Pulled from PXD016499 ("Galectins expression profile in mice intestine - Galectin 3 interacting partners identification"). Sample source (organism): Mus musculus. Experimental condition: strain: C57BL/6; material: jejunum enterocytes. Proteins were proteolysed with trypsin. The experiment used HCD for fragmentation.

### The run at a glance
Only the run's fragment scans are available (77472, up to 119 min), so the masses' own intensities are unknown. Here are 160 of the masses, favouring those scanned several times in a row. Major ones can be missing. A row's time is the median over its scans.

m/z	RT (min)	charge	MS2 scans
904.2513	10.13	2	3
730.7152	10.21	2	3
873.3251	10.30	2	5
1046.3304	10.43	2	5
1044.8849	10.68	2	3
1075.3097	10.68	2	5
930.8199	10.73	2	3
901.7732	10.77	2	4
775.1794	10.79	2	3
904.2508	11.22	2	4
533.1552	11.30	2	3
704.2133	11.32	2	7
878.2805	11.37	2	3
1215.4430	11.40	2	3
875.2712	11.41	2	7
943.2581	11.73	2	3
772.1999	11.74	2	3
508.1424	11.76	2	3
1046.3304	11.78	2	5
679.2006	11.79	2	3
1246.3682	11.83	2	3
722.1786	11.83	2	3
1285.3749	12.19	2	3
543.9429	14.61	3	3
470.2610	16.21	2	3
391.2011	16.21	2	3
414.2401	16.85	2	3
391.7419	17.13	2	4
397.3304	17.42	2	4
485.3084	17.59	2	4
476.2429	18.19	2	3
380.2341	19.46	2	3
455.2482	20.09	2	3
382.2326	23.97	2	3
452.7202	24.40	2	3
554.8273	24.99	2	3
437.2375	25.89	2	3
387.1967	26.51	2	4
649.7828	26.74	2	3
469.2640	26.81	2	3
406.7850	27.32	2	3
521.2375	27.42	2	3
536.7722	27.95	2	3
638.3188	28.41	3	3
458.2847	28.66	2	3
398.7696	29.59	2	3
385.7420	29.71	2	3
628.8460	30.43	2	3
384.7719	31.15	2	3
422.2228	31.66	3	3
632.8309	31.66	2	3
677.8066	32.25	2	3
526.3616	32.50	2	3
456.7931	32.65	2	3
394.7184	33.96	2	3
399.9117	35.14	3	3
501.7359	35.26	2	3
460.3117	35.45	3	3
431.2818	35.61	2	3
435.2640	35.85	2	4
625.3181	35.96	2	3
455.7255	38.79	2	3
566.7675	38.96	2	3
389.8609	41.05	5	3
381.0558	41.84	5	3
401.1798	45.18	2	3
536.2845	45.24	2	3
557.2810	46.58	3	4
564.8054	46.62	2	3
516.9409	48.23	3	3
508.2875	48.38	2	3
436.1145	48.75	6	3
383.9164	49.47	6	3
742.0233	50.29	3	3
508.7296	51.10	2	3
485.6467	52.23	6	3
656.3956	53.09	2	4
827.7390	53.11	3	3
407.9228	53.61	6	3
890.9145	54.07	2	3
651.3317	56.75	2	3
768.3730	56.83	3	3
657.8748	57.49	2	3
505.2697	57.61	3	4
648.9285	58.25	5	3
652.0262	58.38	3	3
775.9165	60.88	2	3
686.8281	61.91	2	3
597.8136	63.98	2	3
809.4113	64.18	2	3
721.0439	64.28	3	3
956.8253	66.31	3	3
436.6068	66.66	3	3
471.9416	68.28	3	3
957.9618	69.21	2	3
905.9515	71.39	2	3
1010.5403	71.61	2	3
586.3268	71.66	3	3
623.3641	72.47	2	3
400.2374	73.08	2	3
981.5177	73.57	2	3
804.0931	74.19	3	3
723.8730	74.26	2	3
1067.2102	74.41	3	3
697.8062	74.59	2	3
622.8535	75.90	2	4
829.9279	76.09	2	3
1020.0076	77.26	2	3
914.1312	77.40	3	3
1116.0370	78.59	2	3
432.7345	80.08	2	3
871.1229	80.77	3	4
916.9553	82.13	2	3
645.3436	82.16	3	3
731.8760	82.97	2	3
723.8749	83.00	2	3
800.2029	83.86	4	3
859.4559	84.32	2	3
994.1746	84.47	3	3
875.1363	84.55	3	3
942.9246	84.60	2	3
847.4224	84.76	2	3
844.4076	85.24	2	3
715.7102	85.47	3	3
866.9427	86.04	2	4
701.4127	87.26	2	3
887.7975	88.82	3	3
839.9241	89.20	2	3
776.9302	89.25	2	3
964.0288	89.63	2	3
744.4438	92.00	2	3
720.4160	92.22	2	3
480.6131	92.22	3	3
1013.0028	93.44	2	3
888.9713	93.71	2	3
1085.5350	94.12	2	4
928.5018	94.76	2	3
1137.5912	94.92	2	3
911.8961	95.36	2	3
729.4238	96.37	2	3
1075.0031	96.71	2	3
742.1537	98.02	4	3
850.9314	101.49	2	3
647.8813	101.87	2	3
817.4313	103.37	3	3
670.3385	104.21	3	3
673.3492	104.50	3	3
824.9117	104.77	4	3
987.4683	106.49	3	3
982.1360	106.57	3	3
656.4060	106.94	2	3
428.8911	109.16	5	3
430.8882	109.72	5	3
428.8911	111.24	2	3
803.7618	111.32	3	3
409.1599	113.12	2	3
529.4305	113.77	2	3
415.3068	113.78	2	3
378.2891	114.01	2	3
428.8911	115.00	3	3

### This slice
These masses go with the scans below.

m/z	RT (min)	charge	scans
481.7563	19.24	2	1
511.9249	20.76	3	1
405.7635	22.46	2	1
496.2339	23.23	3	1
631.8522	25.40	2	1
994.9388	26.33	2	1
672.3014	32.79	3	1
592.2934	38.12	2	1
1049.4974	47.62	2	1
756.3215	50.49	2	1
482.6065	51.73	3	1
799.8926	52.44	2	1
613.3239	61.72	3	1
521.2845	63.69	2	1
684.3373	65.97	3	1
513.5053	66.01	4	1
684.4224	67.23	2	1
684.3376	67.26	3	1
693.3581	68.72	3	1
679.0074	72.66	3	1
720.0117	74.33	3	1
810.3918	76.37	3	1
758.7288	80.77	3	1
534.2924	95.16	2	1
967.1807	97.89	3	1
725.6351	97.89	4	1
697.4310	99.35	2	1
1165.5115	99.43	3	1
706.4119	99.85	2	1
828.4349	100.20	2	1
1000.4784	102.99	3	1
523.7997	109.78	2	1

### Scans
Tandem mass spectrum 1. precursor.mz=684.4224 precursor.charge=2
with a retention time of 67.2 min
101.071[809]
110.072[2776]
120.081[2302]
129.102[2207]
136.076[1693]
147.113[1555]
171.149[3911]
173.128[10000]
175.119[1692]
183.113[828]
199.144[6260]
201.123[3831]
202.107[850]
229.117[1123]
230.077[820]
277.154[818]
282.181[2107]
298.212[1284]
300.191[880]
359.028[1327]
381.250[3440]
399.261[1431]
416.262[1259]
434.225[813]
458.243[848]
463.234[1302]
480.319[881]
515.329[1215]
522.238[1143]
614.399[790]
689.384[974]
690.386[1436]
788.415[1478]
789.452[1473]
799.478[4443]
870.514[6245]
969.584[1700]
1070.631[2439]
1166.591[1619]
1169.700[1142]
Top hit: VVVTVAGQVVGLAR (0.99)
Annotated peaks:
101.071: immonium Q
171.149: a2
173.128: VT-CO internal
175.119: y1
183.113: VT-H2O internal
199.144: b2
201.123: VT internal
282.181: VVT-H2O internal
298.212: b3
300.191: VVT internal
381.250: b4-H2O
399.261: b4
416.262: y4
480.319: b5-H2O
515.329: y5
614.399: y6
799.478: y8
870.514: y9
969.584: y10
1070.631: y11
1169.700: y12

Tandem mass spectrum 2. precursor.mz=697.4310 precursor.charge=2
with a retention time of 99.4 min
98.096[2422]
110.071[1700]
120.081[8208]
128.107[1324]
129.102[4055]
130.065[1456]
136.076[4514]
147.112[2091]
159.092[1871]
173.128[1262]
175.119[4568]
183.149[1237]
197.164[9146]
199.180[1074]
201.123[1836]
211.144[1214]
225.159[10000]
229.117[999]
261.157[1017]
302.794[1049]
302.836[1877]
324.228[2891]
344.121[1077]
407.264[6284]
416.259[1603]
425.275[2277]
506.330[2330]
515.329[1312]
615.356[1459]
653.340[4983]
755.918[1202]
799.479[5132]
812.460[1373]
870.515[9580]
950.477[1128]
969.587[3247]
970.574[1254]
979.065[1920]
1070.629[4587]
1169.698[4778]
Against scan 1, this peptide measures about 26.02 Da heavier. Shared peaks include that scan's y1, y4, y5, y8, y9, y10, y11 and y12. Shifted by that mass: scan 1's b2 to 225.159, b3 to 324.228, b4 to 425.275.
Top hit: [Delta:H(2)C(2)]-VVVTVAGQVVGLAR (0.85)
Annotated peaks:
98.096: a1
173.128: VT-CO internal
175.119: y1
197.164: a2
201.123: VT internal
225.159: b2
324.228: b3
407.264: b4-H2O
416.259: y4
425.275: b4
506.330: b5-H2O
515.329: y5
799.479: y8
870.515: y9
969.587: y10
1070.629: y11
1169.698: y12

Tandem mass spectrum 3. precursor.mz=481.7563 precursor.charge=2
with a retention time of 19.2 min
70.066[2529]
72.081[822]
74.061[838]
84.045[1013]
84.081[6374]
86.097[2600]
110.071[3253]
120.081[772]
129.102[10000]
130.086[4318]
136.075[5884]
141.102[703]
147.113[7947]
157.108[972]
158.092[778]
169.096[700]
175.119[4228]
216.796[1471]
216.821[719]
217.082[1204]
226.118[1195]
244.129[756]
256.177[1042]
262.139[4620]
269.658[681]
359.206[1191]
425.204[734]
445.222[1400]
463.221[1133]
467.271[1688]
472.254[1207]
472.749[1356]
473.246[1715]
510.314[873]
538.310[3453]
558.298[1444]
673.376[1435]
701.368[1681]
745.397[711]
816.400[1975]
Top hit: RVPNAYDK (0.99)
Annotated peaks:
70.066: immonium P
72.081: immonium V
84.081: immonium K-NH3
129.102: y1-H2O
130.086: y1-NH3
136.075: immonium Y
147.113: y1
244.129: y2-H2O
256.177: b2
262.139: y2
269.658: b5++
425.204: y3
467.271: b4
472.749: precursor-H2O++
473.246: precursor-NH3++
510.314: a5
538.310: b5
673.376: a6
701.368: b6
816.400: b7

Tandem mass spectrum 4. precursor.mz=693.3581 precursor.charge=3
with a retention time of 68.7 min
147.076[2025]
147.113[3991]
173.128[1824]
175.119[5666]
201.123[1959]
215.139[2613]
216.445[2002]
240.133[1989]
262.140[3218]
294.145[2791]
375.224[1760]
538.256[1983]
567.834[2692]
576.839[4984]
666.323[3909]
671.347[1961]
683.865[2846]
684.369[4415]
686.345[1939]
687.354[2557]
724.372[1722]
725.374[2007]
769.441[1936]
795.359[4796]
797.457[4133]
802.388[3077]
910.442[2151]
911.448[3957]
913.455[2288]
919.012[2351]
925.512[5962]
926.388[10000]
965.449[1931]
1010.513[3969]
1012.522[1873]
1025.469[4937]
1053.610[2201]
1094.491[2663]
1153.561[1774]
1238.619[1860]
Top hit: EIDRLGIQKVMEQTFDR (0.90)
Annotated peaks:
175.119: y1
215.139: a2
538.256: y4
567.834: b10-H2O++
576.839: b10++
666.323: y5
684.369: b6
687.354: precursor-H2O+++
795.359: y6
797.457: b7
925.512: b8
926.388: y7
1025.469: y8
1053.610: b9
1153.561: y9

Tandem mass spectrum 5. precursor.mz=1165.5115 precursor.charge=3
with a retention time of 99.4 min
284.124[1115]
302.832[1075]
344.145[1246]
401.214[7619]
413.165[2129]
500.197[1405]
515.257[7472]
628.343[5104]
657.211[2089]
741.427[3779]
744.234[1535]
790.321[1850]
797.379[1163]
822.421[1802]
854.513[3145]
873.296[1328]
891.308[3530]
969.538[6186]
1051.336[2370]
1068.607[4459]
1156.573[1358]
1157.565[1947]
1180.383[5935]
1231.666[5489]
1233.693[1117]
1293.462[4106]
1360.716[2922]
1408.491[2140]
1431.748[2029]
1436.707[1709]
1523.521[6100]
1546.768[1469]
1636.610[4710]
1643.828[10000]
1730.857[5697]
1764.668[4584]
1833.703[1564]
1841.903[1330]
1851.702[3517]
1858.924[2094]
Top hit: HDDSSDSFC[Carbamidomethyl]EIDDIQSPDAEYVDLLLNPER (0.99)
Annotated peaks:
284.124: PDA internal
344.145: IDD internal
401.214: y3
413.165: PDAE internal
515.257: y4
628.343: y5
657.211: b6
741.427: y6
744.234: b7
822.421: y14++
854.513: y7
873.296: b8-H2O
891.308: b8
969.538: y8
1051.336: b9
1068.607: y9
1180.383: b10
1231.666: y10
1293.462: b11
1360.716: y11
1408.491: b12
1431.748: y12
1523.521: b13
1546.768: y13
1636.610: b14
1643.828: y14
1730.857: y15
1764.668: b15
1833.703: b16-H2O
1841.903: y16-NH3
1851.702: b16
1858.924: y16

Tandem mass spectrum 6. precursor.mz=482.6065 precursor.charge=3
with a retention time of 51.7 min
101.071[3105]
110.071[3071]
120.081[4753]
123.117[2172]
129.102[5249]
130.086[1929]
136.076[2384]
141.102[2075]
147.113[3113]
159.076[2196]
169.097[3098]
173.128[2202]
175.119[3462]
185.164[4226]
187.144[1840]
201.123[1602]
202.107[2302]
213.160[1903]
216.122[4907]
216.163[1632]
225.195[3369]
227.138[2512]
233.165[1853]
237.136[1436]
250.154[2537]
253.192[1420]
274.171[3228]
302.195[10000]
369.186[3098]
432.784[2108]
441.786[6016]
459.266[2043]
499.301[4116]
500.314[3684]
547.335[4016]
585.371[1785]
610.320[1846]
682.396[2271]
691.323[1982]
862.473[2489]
Top hit: GSQVLVTVDPKFR (0.90)
Annotated peaks:
101.071: immonium Q
120.081: immonium F
175.119: y1
274.171: y4++
547.335: y4
862.473: y7

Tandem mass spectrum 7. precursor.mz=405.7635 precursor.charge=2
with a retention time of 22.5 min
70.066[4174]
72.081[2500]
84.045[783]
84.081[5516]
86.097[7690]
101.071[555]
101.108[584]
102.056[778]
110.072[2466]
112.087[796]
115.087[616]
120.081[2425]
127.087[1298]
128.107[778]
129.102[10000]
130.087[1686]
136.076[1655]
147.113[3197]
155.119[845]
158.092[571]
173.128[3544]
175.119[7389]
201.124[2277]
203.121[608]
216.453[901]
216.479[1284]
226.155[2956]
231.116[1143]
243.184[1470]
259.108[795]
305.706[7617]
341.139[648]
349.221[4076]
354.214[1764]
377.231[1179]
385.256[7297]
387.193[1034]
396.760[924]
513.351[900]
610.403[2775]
Top hit: LSPKPLR (0.98)
Annotated peaks:
70.066: immonium P
84.081: immonium K-NH3
86.097: immonium L/I
101.108: immonium K
112.087: immonium R-NH3
158.092: y1-NH3
173.128: a2
175.119: y1
201.124: b2
226.155: PK internal
305.706: y5++
349.221: y6++
385.256: y3
396.760: precursor-H2O++
513.351: y4
610.403: y5

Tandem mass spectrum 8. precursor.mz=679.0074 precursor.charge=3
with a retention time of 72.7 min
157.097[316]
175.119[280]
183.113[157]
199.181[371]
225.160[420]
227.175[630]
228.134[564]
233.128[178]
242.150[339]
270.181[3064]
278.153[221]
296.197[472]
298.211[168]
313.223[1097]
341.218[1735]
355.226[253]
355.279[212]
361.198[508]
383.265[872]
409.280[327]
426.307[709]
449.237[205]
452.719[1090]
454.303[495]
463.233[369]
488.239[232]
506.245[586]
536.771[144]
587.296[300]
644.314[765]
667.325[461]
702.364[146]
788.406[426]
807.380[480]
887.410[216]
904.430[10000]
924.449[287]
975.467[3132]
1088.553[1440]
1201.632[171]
Top hit: QDRFAGLHFFNPVPMMK (0.90)
Annotated peaks:
278.153: y2
463.233: b8++
506.245: y4
536.771: b9++
667.325: b11++
702.364: y6
788.406: b7
Likely also present: GVILAPYGPEWR (2+, m/z 679.37): b2 157.097, y1 175.119, b3 270.181, y2 361.198, b4 383.265, b5 454.303, y4 587.296, y5 644.314, y6 807.380, y7 904.430, y8 975.467, y9 1088.553, y10 1201.632

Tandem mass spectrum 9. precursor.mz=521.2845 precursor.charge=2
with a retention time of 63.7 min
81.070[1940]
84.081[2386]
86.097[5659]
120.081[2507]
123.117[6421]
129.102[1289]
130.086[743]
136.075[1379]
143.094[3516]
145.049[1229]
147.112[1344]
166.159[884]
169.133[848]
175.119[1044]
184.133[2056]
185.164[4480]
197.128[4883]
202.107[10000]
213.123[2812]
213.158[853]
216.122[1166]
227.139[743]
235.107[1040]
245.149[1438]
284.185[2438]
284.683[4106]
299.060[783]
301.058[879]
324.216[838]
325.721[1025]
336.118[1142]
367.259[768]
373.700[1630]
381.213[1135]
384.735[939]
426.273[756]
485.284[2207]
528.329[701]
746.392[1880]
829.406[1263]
Top hit: VLDGYLFSK (0.90)
Annotated peaks:
84.081: immonium K-NH3
86.097: immonium L/I
120.081: immonium F
129.102: y1-H2O
130.086: y1-NH3
136.075: immonium Y
147.112: y1
185.164: a2
213.158: b2
336.118: DGY internal
381.213: y3
829.406: y7

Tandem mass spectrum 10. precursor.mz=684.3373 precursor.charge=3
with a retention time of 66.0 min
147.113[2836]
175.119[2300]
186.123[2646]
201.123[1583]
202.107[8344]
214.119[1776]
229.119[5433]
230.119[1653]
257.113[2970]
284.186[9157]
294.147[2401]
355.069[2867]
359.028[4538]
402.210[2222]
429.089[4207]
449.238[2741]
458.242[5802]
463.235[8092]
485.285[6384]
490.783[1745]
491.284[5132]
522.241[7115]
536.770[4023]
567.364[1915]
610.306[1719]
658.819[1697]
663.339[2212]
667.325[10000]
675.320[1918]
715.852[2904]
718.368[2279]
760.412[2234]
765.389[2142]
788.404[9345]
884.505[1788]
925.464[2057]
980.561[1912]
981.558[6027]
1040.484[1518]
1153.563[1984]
Against scan 8, this peptide measures about 15.99 Da heavier. Shared peaks include that scan's b7, b8++, b9++ and b11++. Shifted by that mass: scan 8's y2 to 294.147, y4 to 522.241, y6 to 718.368.
Top hit: QDRFAGLHFFNPVPMM[Oxidation]K (0.90); else QDRFAGLHFFNPVPM[Oxidation]MK (0.05)
Same sequence; the site is what is uncertain.
Annotated peaks for the leading candidate:
147.113: y1
294.147: y2
458.242: y4-CH4SO
463.235: b8++
522.241: y4
536.770: b9++
610.306: b10++
667.325: b11++
675.320: b6
715.852: b12++
718.368: y6
760.412: a7
765.389: b13++
788.404: b7
925.464: b8

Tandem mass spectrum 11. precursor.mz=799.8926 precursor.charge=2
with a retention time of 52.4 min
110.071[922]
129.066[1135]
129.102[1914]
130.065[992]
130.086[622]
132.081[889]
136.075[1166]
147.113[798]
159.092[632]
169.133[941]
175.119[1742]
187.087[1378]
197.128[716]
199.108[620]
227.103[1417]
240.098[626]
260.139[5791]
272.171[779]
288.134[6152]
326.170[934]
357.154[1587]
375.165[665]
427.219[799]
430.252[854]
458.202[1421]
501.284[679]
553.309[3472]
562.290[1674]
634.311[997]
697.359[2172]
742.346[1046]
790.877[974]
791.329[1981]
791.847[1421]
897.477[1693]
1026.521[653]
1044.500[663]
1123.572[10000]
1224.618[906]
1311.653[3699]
Top hit: TWSTPEVTGSPPSPR (0.99)
Annotated peaks:
159.092: immonium W
175.119: y1
199.108: TP internal
227.103: PE internal
260.139: a2
272.171: y2
288.134: b2
326.170: PEV internal
357.154: b3-H2O
375.165: b3
427.219: TPEV internal
458.202: b4-H2O
553.309: y5
562.290: y11++
697.359: y7
897.477: y9
1026.521: y10
1123.572: y11
1224.618: y12
1311.653: y13

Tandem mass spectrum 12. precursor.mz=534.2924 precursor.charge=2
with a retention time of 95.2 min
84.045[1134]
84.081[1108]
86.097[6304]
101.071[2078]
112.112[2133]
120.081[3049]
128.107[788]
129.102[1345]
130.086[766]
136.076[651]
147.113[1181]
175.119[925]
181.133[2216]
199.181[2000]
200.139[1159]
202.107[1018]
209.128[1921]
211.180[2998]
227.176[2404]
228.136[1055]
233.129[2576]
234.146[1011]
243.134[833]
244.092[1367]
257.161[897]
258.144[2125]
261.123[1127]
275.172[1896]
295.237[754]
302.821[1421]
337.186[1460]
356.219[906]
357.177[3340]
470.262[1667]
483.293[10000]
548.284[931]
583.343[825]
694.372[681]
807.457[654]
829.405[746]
Top hit: [Delta:H(2)C(2)]-VLDGYLFSK (0.40)
Annotated peaks:
84.081: immonium K-NH3
86.097: immonium L/I
120.081: immonium F
129.102: y1-H2O
130.086: y1-NH3
136.076: immonium Y
147.113: y1
211.180: a2
234.146: y2
829.405: y7

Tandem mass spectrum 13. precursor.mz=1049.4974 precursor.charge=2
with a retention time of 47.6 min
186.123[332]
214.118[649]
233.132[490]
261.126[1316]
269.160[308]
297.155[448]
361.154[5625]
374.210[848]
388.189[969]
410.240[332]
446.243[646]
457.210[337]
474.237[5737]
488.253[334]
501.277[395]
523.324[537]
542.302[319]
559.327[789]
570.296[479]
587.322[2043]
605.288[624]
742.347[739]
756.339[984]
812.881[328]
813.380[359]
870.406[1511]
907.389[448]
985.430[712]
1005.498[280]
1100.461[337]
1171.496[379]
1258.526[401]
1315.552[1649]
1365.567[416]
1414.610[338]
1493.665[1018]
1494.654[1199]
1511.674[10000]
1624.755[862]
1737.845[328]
Top hit: NVM[Oxidation]LLPVGSADDGAHSQNEK (0.99)
Annotated peaks:
186.123: a2
214.118: b2
233.132: M[Oxidation]L-CO internal
261.126: M[Oxidation]L internal
297.155: b3-CH4SO
361.154: b3
374.210: M[Oxidation]LL internal
410.240: b4-CH4SO
446.243: a4
457.210: b4-NH3
474.237: b4
523.324: b5-CH4SO
559.327: a5
570.296: b5-NH3
587.322: b5
605.288: y5
742.347: y6
756.339: y15++
812.881: y16++
813.380: y7
870.406: y8
985.430: y9
1100.461: y10
1171.496: y11
1258.526: y12
1315.552: y13
1414.610: y14
1493.665: y15-H2O
1494.654: y15-NH3
1511.674: y15
1624.755: y16
1737.845: y17

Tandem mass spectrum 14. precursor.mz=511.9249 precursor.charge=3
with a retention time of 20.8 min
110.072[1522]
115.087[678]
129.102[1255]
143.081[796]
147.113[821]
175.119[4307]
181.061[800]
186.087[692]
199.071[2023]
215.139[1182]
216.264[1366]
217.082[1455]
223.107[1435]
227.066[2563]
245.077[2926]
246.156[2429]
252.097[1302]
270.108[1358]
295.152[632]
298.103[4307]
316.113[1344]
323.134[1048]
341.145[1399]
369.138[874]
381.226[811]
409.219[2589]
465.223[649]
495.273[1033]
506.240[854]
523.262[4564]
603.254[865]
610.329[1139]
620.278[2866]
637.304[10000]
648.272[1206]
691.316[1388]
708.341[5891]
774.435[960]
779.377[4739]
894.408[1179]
Top hit: AHAGQVTC[Carbamidomethyl]VAASPHK (0.90)
Annotated peaks:
110.072: immonium H
129.102: y1-H2O
147.113: y1
381.226: y3
465.223: b5
506.240: precursor-NH3+++
610.329: y6
Likely also present: EDAANNYAR (2+, m/z 512.23): y1 175.119, b2 245.077, y2 246.156, b3 316.113, y3 409.219, y4 523.262, y5 637.304, y6 708.341, y7 779.377, y8 894.408

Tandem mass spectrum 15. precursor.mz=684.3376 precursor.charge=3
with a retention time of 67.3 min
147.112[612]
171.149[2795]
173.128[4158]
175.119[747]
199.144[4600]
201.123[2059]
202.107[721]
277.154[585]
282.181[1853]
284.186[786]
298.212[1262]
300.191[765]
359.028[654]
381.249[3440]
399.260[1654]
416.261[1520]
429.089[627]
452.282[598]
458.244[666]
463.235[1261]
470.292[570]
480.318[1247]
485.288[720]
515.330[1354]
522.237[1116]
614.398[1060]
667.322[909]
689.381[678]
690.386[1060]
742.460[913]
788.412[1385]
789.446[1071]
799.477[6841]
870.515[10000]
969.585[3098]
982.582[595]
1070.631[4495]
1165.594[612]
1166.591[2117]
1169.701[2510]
Top hit: QDRFAGLHFFNPVPM[Oxidation]MK (0.50); else QDRFAGLHFFNPVPMM[Oxidation]K (0.40)
Same sequence; the site is what is uncertain.
Annotated peaks for the leading candidate:
147.112: y1
458.244: y4-CH4SO
463.235: b8++
522.237: y4
667.322: b11++
788.412: b7
Likely also present: VVVTVAGQVVGLAR (2+, m/z 684.42): y1 175.119, b2 199.144, b3 298.212, b4 399.260, y4 416.261, y5 515.330, y6 614.398, y7 742.460, y8 799.477, y9 870.515, y10 969.585, y11 1070.631, y12 1169.701

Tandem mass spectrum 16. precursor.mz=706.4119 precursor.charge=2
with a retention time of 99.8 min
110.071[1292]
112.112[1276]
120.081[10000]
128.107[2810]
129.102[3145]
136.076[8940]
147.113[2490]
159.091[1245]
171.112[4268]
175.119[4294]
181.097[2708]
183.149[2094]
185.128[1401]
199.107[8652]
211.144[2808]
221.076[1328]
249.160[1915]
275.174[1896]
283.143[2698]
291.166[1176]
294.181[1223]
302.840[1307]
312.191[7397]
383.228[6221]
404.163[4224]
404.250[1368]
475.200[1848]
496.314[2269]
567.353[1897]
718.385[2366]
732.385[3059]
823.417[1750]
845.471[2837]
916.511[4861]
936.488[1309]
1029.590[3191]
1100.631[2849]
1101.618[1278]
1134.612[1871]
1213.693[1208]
Top hit: [Delta:H(2)C(2)]-TALALAIAQELGSK (0.85)
Annotated peaks:
129.102: y1-H2O
147.113: y1
171.112: a2
181.097: b2-H2O
185.128: AL internal
199.107: b2
291.166: y3
294.181: b3-H2O
312.191: b3
383.228: b4
404.250: y4
496.314: b5
567.353: b6
732.385: y7
845.471: y8
916.511: y9
1029.590: y10
1100.631: y11

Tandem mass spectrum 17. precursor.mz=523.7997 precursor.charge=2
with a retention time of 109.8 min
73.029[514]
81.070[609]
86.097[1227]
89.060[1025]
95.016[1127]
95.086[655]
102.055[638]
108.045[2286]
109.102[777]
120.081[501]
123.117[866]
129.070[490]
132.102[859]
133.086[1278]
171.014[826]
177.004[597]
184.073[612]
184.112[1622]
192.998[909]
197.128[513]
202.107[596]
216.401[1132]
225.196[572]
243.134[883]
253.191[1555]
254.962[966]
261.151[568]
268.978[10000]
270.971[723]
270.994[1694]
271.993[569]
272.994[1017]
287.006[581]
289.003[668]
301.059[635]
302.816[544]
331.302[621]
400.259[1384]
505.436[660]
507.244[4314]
Top hit: [Delta:H(2)C(2)]-LLFWVTEI (0.40)
Annotated peaks:
86.097: immonium L/I
102.055: immonium E
120.081: immonium F
132.102: y1
225.196: a2
243.134: y2-H2O
253.191: b2
400.259: b3

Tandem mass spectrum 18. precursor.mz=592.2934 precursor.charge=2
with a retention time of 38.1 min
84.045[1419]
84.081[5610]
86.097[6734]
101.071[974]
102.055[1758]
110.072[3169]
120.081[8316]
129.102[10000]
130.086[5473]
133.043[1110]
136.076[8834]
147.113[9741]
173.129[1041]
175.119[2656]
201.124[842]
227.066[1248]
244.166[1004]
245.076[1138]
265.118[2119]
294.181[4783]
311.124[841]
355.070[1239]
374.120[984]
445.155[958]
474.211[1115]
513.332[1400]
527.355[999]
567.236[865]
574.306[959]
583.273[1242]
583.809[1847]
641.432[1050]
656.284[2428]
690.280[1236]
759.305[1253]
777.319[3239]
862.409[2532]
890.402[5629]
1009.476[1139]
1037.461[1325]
Top hit: ARMDSESLFK (0.99)
Annotated peaks:
84.045: immonium E-H2O
84.081: immonium K-NH3
86.097: immonium L/I
102.055: immonium E
120.081: immonium F
129.102: y1-H2O
130.086: y1-NH3
147.113: y1
173.129: SL-CO internal
201.124: SL internal
294.181: y2
474.211: b4
690.280: b6
759.305: b7-H2O
777.319: b7
862.409: a8
890.402: b8
1009.476: a9
1037.461: b9

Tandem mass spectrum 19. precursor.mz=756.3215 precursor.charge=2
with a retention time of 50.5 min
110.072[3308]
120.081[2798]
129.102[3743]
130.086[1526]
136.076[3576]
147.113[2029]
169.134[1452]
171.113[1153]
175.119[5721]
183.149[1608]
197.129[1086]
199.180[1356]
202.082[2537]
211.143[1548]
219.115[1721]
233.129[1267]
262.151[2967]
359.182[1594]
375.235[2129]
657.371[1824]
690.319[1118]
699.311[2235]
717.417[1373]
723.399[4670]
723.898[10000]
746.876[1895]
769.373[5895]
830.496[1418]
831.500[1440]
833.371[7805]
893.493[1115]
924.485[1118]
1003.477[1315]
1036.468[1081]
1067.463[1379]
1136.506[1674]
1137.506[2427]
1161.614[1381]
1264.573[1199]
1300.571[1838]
Top hit: ASNGDSFPWNNM[Oxidation]R (0.90)
Annotated peaks:
120.081: immonium F
175.119: y1
769.373: y6-CH4SO
833.371: y6
1003.477: y8-CH4SO
1067.463: y8

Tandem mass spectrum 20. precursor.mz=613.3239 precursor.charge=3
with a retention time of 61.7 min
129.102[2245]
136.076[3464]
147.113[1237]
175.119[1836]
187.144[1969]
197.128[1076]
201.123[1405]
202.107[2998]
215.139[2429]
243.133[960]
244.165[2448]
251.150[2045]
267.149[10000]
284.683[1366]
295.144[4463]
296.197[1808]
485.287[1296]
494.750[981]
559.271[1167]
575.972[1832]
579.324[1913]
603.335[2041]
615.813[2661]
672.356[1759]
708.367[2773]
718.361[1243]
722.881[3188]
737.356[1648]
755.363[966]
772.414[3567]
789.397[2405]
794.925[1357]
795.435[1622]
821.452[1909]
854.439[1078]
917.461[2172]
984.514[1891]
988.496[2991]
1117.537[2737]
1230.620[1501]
Top hit: FFVTLLEAQADYHRK (0.99)
Annotated peaks:
129.102: y1-H2O
136.076: immonium Y
147.113: y1
187.144: TL-CO internal
197.128: TL-H2O internal
201.123: VT internal
215.139: TL internal
243.133: LE internal
267.149: a2
295.144: b2
494.750: y8++
559.271: y9++
603.335: y4
615.813: y10++
672.356: y11++
718.361: y5
722.881: y12++
772.414: y13++
789.397: y6
917.461: y7
988.496: y8
1117.537: y9
1230.620: y10

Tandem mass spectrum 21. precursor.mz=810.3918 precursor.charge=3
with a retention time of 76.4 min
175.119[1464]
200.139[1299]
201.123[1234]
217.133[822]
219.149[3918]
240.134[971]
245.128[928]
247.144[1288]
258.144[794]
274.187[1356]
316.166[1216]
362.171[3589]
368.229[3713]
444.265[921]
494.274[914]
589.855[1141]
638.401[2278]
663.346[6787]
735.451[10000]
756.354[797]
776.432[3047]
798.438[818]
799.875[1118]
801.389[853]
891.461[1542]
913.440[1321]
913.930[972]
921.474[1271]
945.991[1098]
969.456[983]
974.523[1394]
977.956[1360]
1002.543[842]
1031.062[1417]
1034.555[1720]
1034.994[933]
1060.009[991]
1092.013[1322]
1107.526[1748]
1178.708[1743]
Top hit: VFDLENLSKEM[Oxidation]SEDLPYEVR (0.99)
Annotated peaks:
175.119: y1
201.123: LS internal
219.149: a2
240.134: KE-H2O internal
247.144: b2
258.144: KE internal
274.187: y2
362.171: b3
663.346: y5
756.354: y12++
776.432: y6
799.875: y13++
891.461: y7
913.440: y15++
977.956: y16++
1060.009: y18-CH4SO++
1092.013: y18++
1107.526: y9

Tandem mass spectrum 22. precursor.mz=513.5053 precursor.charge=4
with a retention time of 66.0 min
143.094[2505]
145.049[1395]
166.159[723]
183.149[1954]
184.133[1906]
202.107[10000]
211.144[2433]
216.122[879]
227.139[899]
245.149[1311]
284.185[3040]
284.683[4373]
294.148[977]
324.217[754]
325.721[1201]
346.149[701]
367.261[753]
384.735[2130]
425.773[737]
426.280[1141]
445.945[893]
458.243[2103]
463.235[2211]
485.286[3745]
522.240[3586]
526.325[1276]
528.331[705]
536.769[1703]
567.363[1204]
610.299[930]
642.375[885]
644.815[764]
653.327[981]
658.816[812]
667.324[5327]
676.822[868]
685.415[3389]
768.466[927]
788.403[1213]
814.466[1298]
The same neutral mass as scan 10, in a different charge state and at about the same time. The peaks in common include that scan's b7, b8++, b9++, b10++, b11++, y2 and y4.
Top hit: QDRFAGLHFFNPVPMM[Oxidation]K (0.75); else QDRFAGLHFFNPVPM[Oxidation]MK (0.10)
Same sequence; the site is what is uncertain.
Annotated peaks for the leading candidate:
294.148: y2
458.243: y4-CH4SO
463.235: b8++
522.240: y4
536.769: b9++
610.299: b10++
658.816: b11-NH3++
667.324: b11++
788.403: b7

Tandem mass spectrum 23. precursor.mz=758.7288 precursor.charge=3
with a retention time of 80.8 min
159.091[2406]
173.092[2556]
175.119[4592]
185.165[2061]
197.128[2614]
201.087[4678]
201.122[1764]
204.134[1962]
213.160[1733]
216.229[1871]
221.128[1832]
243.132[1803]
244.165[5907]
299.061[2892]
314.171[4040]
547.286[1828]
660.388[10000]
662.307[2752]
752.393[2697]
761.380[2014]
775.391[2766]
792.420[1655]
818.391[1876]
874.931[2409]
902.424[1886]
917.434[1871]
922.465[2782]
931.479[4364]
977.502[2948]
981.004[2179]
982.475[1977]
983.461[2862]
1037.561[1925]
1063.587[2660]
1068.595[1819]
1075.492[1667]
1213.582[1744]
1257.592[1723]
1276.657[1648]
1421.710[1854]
Top hit: AELVLLDHGLYQFLDEKDR (0.99)
Annotated peaks:
173.092: a2
175.119: y1
201.087: b2
314.171: b3
547.286: y4
662.307: y5
775.391: y6
818.391: y13++
874.931: y14++
922.465: y7
931.479: y15++
981.004: y16++
1037.561: y17++
1213.582: y9

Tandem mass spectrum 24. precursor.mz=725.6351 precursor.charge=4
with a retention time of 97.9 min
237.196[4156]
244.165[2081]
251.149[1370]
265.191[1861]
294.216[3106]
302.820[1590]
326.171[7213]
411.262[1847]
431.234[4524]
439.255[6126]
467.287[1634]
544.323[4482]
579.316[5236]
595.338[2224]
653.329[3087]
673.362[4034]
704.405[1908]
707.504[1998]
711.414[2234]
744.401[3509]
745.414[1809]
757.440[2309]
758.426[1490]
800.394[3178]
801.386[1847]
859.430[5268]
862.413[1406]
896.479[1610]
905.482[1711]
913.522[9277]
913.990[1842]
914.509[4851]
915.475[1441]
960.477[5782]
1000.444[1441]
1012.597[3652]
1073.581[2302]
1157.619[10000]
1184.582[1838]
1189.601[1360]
Top hit: HISDTVFLEAAKALTTQLTDAELAQGR (0.90)
Annotated peaks:
251.149: b2
431.234: y4
544.323: y5
653.329: b6
673.362: y6
744.401: y7
800.394: b7
859.430: y8
905.482: b17-NH3++
913.990: b17++
960.477: y9
1184.582: b11

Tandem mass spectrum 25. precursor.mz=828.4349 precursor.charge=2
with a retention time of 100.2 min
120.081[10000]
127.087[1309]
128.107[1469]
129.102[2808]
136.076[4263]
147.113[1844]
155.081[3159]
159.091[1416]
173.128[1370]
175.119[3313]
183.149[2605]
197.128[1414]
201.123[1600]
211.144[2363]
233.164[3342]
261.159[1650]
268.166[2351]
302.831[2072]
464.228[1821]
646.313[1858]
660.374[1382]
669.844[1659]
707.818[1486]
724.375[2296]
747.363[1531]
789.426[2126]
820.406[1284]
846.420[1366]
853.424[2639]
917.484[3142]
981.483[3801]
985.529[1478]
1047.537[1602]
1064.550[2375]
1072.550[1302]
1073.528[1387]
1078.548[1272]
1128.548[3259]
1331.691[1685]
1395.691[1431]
Top hit: FLGPLFQEFLAAM[Oxidation]R (0.99)
Annotated peaks:
120.081: immonium F
175.119: y1
233.164: a2
261.159: b2
268.166: LGP internal
464.228: y4
669.844: y11++
724.375: y6
789.426: y7-CH4SO
853.424: y7
917.484: y8-CH4SO
981.483: y8
1064.550: y9-CH4SO
1128.548: y9
1395.691: y12

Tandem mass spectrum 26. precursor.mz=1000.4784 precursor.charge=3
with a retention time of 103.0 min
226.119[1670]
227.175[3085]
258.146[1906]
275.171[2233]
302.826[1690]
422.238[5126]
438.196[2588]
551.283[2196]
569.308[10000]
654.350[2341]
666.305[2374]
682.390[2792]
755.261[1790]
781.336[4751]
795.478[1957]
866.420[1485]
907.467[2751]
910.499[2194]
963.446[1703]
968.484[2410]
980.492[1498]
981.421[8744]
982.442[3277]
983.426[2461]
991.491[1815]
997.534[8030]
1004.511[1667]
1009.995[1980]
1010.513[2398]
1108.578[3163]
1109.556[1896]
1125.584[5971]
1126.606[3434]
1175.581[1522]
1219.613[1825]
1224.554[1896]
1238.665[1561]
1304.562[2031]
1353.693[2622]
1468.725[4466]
Top hit: IISFEEM[Oxidation]DPPENIDDIQSDLIFFQK (0.99)
Annotated peaks:
227.175: b2
258.146: y2-NH3
275.171: y2
422.238: y3
438.196: PPEN internal
551.283: PPENI internal
569.308: y4
666.305: PPENID internal
682.390: y5
795.478: y6
910.499: y7
980.492: y8-NH3
981.421: b8
997.534: y8
1009.995: y17++
1108.578: y9-NH3
1125.584: y9
1238.665: y10
1304.562: b11
1353.693: y11
1468.725: y12

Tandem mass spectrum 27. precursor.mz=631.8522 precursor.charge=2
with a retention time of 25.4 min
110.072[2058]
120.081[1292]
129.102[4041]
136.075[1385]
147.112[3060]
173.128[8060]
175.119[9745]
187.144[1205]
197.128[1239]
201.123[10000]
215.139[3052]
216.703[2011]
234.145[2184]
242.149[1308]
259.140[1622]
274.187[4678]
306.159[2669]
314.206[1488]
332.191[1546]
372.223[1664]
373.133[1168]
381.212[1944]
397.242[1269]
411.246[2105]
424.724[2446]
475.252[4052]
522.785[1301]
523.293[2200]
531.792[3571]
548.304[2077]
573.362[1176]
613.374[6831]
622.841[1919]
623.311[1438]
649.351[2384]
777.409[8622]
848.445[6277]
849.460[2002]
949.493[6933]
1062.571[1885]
Top hit: SLLTAGATHHVR (0.99)
Annotated peaks:
110.072: immonium H
173.128: a2
175.119: y1
187.144: LT-CO internal
197.128: LT-H2O internal
201.123: b2
215.139: LT internal
274.187: y2
314.206: b3
397.242: b4-H2O
411.246: y3
424.724: y8++
475.252: y9++
522.785: y10-H2O++
531.792: y10++
548.304: y4
622.841: precursor-H2O++
649.351: y5
777.409: y7
848.445: y8
949.493: y9
1062.571: y10

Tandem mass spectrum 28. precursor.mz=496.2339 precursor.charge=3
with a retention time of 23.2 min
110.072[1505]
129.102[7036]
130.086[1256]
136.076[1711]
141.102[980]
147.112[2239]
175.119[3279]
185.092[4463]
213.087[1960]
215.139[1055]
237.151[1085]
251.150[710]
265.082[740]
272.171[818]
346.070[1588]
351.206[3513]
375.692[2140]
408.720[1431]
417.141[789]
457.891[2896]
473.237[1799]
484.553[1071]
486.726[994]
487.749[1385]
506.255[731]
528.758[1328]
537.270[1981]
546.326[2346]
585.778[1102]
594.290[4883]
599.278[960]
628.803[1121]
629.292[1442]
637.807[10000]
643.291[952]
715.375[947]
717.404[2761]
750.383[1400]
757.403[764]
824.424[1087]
Top hit: DPSNQEDVEAARR (0.99)
Annotated peaks:
175.119: y1
185.092: a2
213.087: b2
237.151: y4++
351.206: y6++
408.720: y7++
457.891: y12+++
473.237: y8++
528.758: y9-NH3++
537.270: y9++
585.778: y10-NH3++
594.290: y10++
628.803: y11-H2O++
629.292: y11-NH3++
637.807: y11++

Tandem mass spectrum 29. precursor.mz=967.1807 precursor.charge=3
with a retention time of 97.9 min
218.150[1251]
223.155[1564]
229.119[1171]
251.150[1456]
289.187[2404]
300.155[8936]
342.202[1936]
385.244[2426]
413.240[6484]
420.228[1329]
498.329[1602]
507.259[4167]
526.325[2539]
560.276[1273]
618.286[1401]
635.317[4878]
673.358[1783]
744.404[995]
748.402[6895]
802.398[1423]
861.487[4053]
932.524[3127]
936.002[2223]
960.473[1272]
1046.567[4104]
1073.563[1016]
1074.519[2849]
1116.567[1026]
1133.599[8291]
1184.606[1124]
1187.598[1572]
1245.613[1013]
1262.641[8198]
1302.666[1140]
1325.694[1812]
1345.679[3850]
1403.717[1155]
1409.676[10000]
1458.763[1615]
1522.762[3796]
Same neutral mass as scan 24, at another charge and at about the same time. Recurring here: that scan's b2, b11, y6, y7 and y9.
Top hit: HISDTVFLEAAKALTTQLTDAELAQGR (0.90)
Annotated peaks:
223.155: a2
251.150: b2
635.317: b6-H2O
673.358: y6
744.404: y7
960.473: y9
1073.563: y10
1184.606: b11
1302.666: y12
1325.694: b25-H2O++
1403.717: y13

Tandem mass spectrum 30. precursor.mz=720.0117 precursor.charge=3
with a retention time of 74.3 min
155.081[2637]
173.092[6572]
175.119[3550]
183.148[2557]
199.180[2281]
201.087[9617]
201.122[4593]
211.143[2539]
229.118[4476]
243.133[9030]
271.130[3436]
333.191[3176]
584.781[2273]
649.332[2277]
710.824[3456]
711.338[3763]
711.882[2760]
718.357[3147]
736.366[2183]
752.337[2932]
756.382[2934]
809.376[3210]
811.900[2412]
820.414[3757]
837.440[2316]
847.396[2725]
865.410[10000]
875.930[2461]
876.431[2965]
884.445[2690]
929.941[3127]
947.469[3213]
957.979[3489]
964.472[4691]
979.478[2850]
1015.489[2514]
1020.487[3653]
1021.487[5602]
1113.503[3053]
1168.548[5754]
Top hit: AEVELIM[Oxidation]DKGDEFEFLEK (0.90)
Annotated peaks:
173.092: a2
201.087: b2
752.337: y12++
929.941: y15++
979.478: y16++
1113.503: y9

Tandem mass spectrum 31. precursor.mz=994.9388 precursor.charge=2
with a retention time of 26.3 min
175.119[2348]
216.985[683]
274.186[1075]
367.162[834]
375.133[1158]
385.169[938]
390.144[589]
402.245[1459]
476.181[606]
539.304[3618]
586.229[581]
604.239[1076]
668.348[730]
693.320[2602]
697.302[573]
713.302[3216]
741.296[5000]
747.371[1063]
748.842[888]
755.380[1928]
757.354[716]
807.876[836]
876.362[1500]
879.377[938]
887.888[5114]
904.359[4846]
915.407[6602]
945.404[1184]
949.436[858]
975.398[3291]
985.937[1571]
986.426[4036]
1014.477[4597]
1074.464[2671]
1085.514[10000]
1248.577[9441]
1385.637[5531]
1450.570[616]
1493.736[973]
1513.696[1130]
Top hit: VDC[Carbamidomethyl]TQHYAVC[Carbamidomethyl]SEHQVR (0.99)
Annotated peaks:
175.119: y1
274.186: y2
375.133: b3
390.144: C[Carbamidomethyl]TQ internal
402.245: y3
476.181: b4
539.304: y4
586.229: b5-H2O
604.239: b5
668.348: y5
693.320: y11++
713.302: a6
741.296: b6
748.842: y12-NH3++
755.380: y6
757.354: y12++
807.876: y13++
876.362: a7
879.377: y14-NH3++
887.888: y14++
904.359: b7
915.407: y7
945.404: y15++
975.398: b8
985.937: precursor-H2O++
986.426: precursor-NH3++
1014.477: y8
1074.464: b9
1085.514: y9
1248.577: y10
1385.637: y11
1450.570: b12
1513.696: y12

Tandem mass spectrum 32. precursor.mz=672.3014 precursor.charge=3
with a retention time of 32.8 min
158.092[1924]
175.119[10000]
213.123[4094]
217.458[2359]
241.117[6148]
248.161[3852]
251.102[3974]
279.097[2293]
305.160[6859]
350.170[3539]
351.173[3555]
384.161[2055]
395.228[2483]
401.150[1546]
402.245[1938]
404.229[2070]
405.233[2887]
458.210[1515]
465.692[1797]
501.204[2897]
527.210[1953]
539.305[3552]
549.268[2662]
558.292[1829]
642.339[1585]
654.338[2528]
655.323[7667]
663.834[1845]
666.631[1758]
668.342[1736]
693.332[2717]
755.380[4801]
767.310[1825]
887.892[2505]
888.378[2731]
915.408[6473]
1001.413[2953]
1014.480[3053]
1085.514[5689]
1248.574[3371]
Relative to scan 31, this peptide measures about 26.02 Da heavier. The peaks in common include scan 31's y5, y6, y7, y8, y9, y10, y11++ and y14++. Shifted by that mass: scan 31's b3 to 401.150, b6 to 767.310, b8 to 1001.413.
Top hit: [Delta:H(2)C(2)]-VDC[Carbamidomethyl]TQHYAVC[Carbamidomethyl]SEHQVR (0.85)
Annotated peaks:
158.092: y1-NH3
175.119: y1
213.123: a2
241.117: b2
384.161: b6++
401.150: b3
402.245: y3
458.210: y7++
465.692: b7++
501.204: b8++
539.305: y4
666.631: precursor-NH3+++
668.342: y5
693.332: y11++
755.380: y6
767.310: b6
887.892: y14++
915.408: y7
1001.413: b8
1014.480: y8
1085.514: y9
1248.574: y10

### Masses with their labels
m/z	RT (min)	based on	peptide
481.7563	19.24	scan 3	RVPNAYDK
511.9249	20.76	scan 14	AHAGQVTC[Carbamidomethyl]VAASPHK
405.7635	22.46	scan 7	LSPKPLR
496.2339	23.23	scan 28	DPSNQEDVEAARR
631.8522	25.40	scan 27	SLLTAGATHHVR
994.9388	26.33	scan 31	VDC[Carbamidomethyl]TQHYAVC[Carbamidomethyl]SEHQVR
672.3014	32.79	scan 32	[Delta:H(2)C(2)]-VDC[Carbamidomethyl]TQHYAVC[Carbamidomethyl]SEHQVR
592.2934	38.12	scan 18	ARMDSESLFK
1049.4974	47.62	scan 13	NVM[Oxidation]LLPVGSADDGAHSQNEK
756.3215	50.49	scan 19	ASNGDSFPWNNM[Oxidation]R
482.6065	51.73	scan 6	GSQVLVTVDPKFR
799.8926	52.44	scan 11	TWSTPEVTGSPPSPR
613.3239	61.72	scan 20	FFVTLLEAQADYHRK
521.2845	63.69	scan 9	VLDGYLFSK
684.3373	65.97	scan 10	QDRFAGLHFFNPVPMM[Oxidation]K (site uncertain)
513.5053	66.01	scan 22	QDRFAGLHFFNPVPMM[Oxidation]K (site uncertain)
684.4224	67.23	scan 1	VVVTVAGQVVGLAR
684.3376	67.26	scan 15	QDRFAGLHFFNPVPM[Oxidation]MK (site uncertain)
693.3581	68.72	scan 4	EIDRLGIQKVMEQTFDR
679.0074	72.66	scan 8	QDRFAGLHFFNPVPMMK
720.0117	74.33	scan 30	AEVELIM[Oxidation]DKGDEFEFLEK
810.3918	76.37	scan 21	VFDLENLSKEM[Oxidation]SEDLPYEVR
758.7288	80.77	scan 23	AELVLLDHGLYQFLDEKDR
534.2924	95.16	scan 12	[Delta:H(2)C(2)]-VLDGYLFSK (only a guess)
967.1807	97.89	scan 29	HISDTVFLEAAKALTTQLTDAELAQGR
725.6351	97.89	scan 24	HISDTVFLEAAKALTTQLTDAELAQGR
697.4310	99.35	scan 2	[Delta:H(2)C(2)]-VVVTVAGQVVGLAR
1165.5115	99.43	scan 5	HDDSSDSFC[Carbamidomethyl]EIDDIQSPDAEYVDLLLNPER
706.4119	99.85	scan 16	[Delta:H(2)C(2)]-TALALAIAQELGSK
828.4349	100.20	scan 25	FLGPLFQEFLAAM[Oxidation]R
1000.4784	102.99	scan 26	IISFEEM[Oxidation]DPPENIDDIQSDLIFFQK
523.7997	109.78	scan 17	[Delta:H(2)C(2)]-LLFWVTEI (only a guess)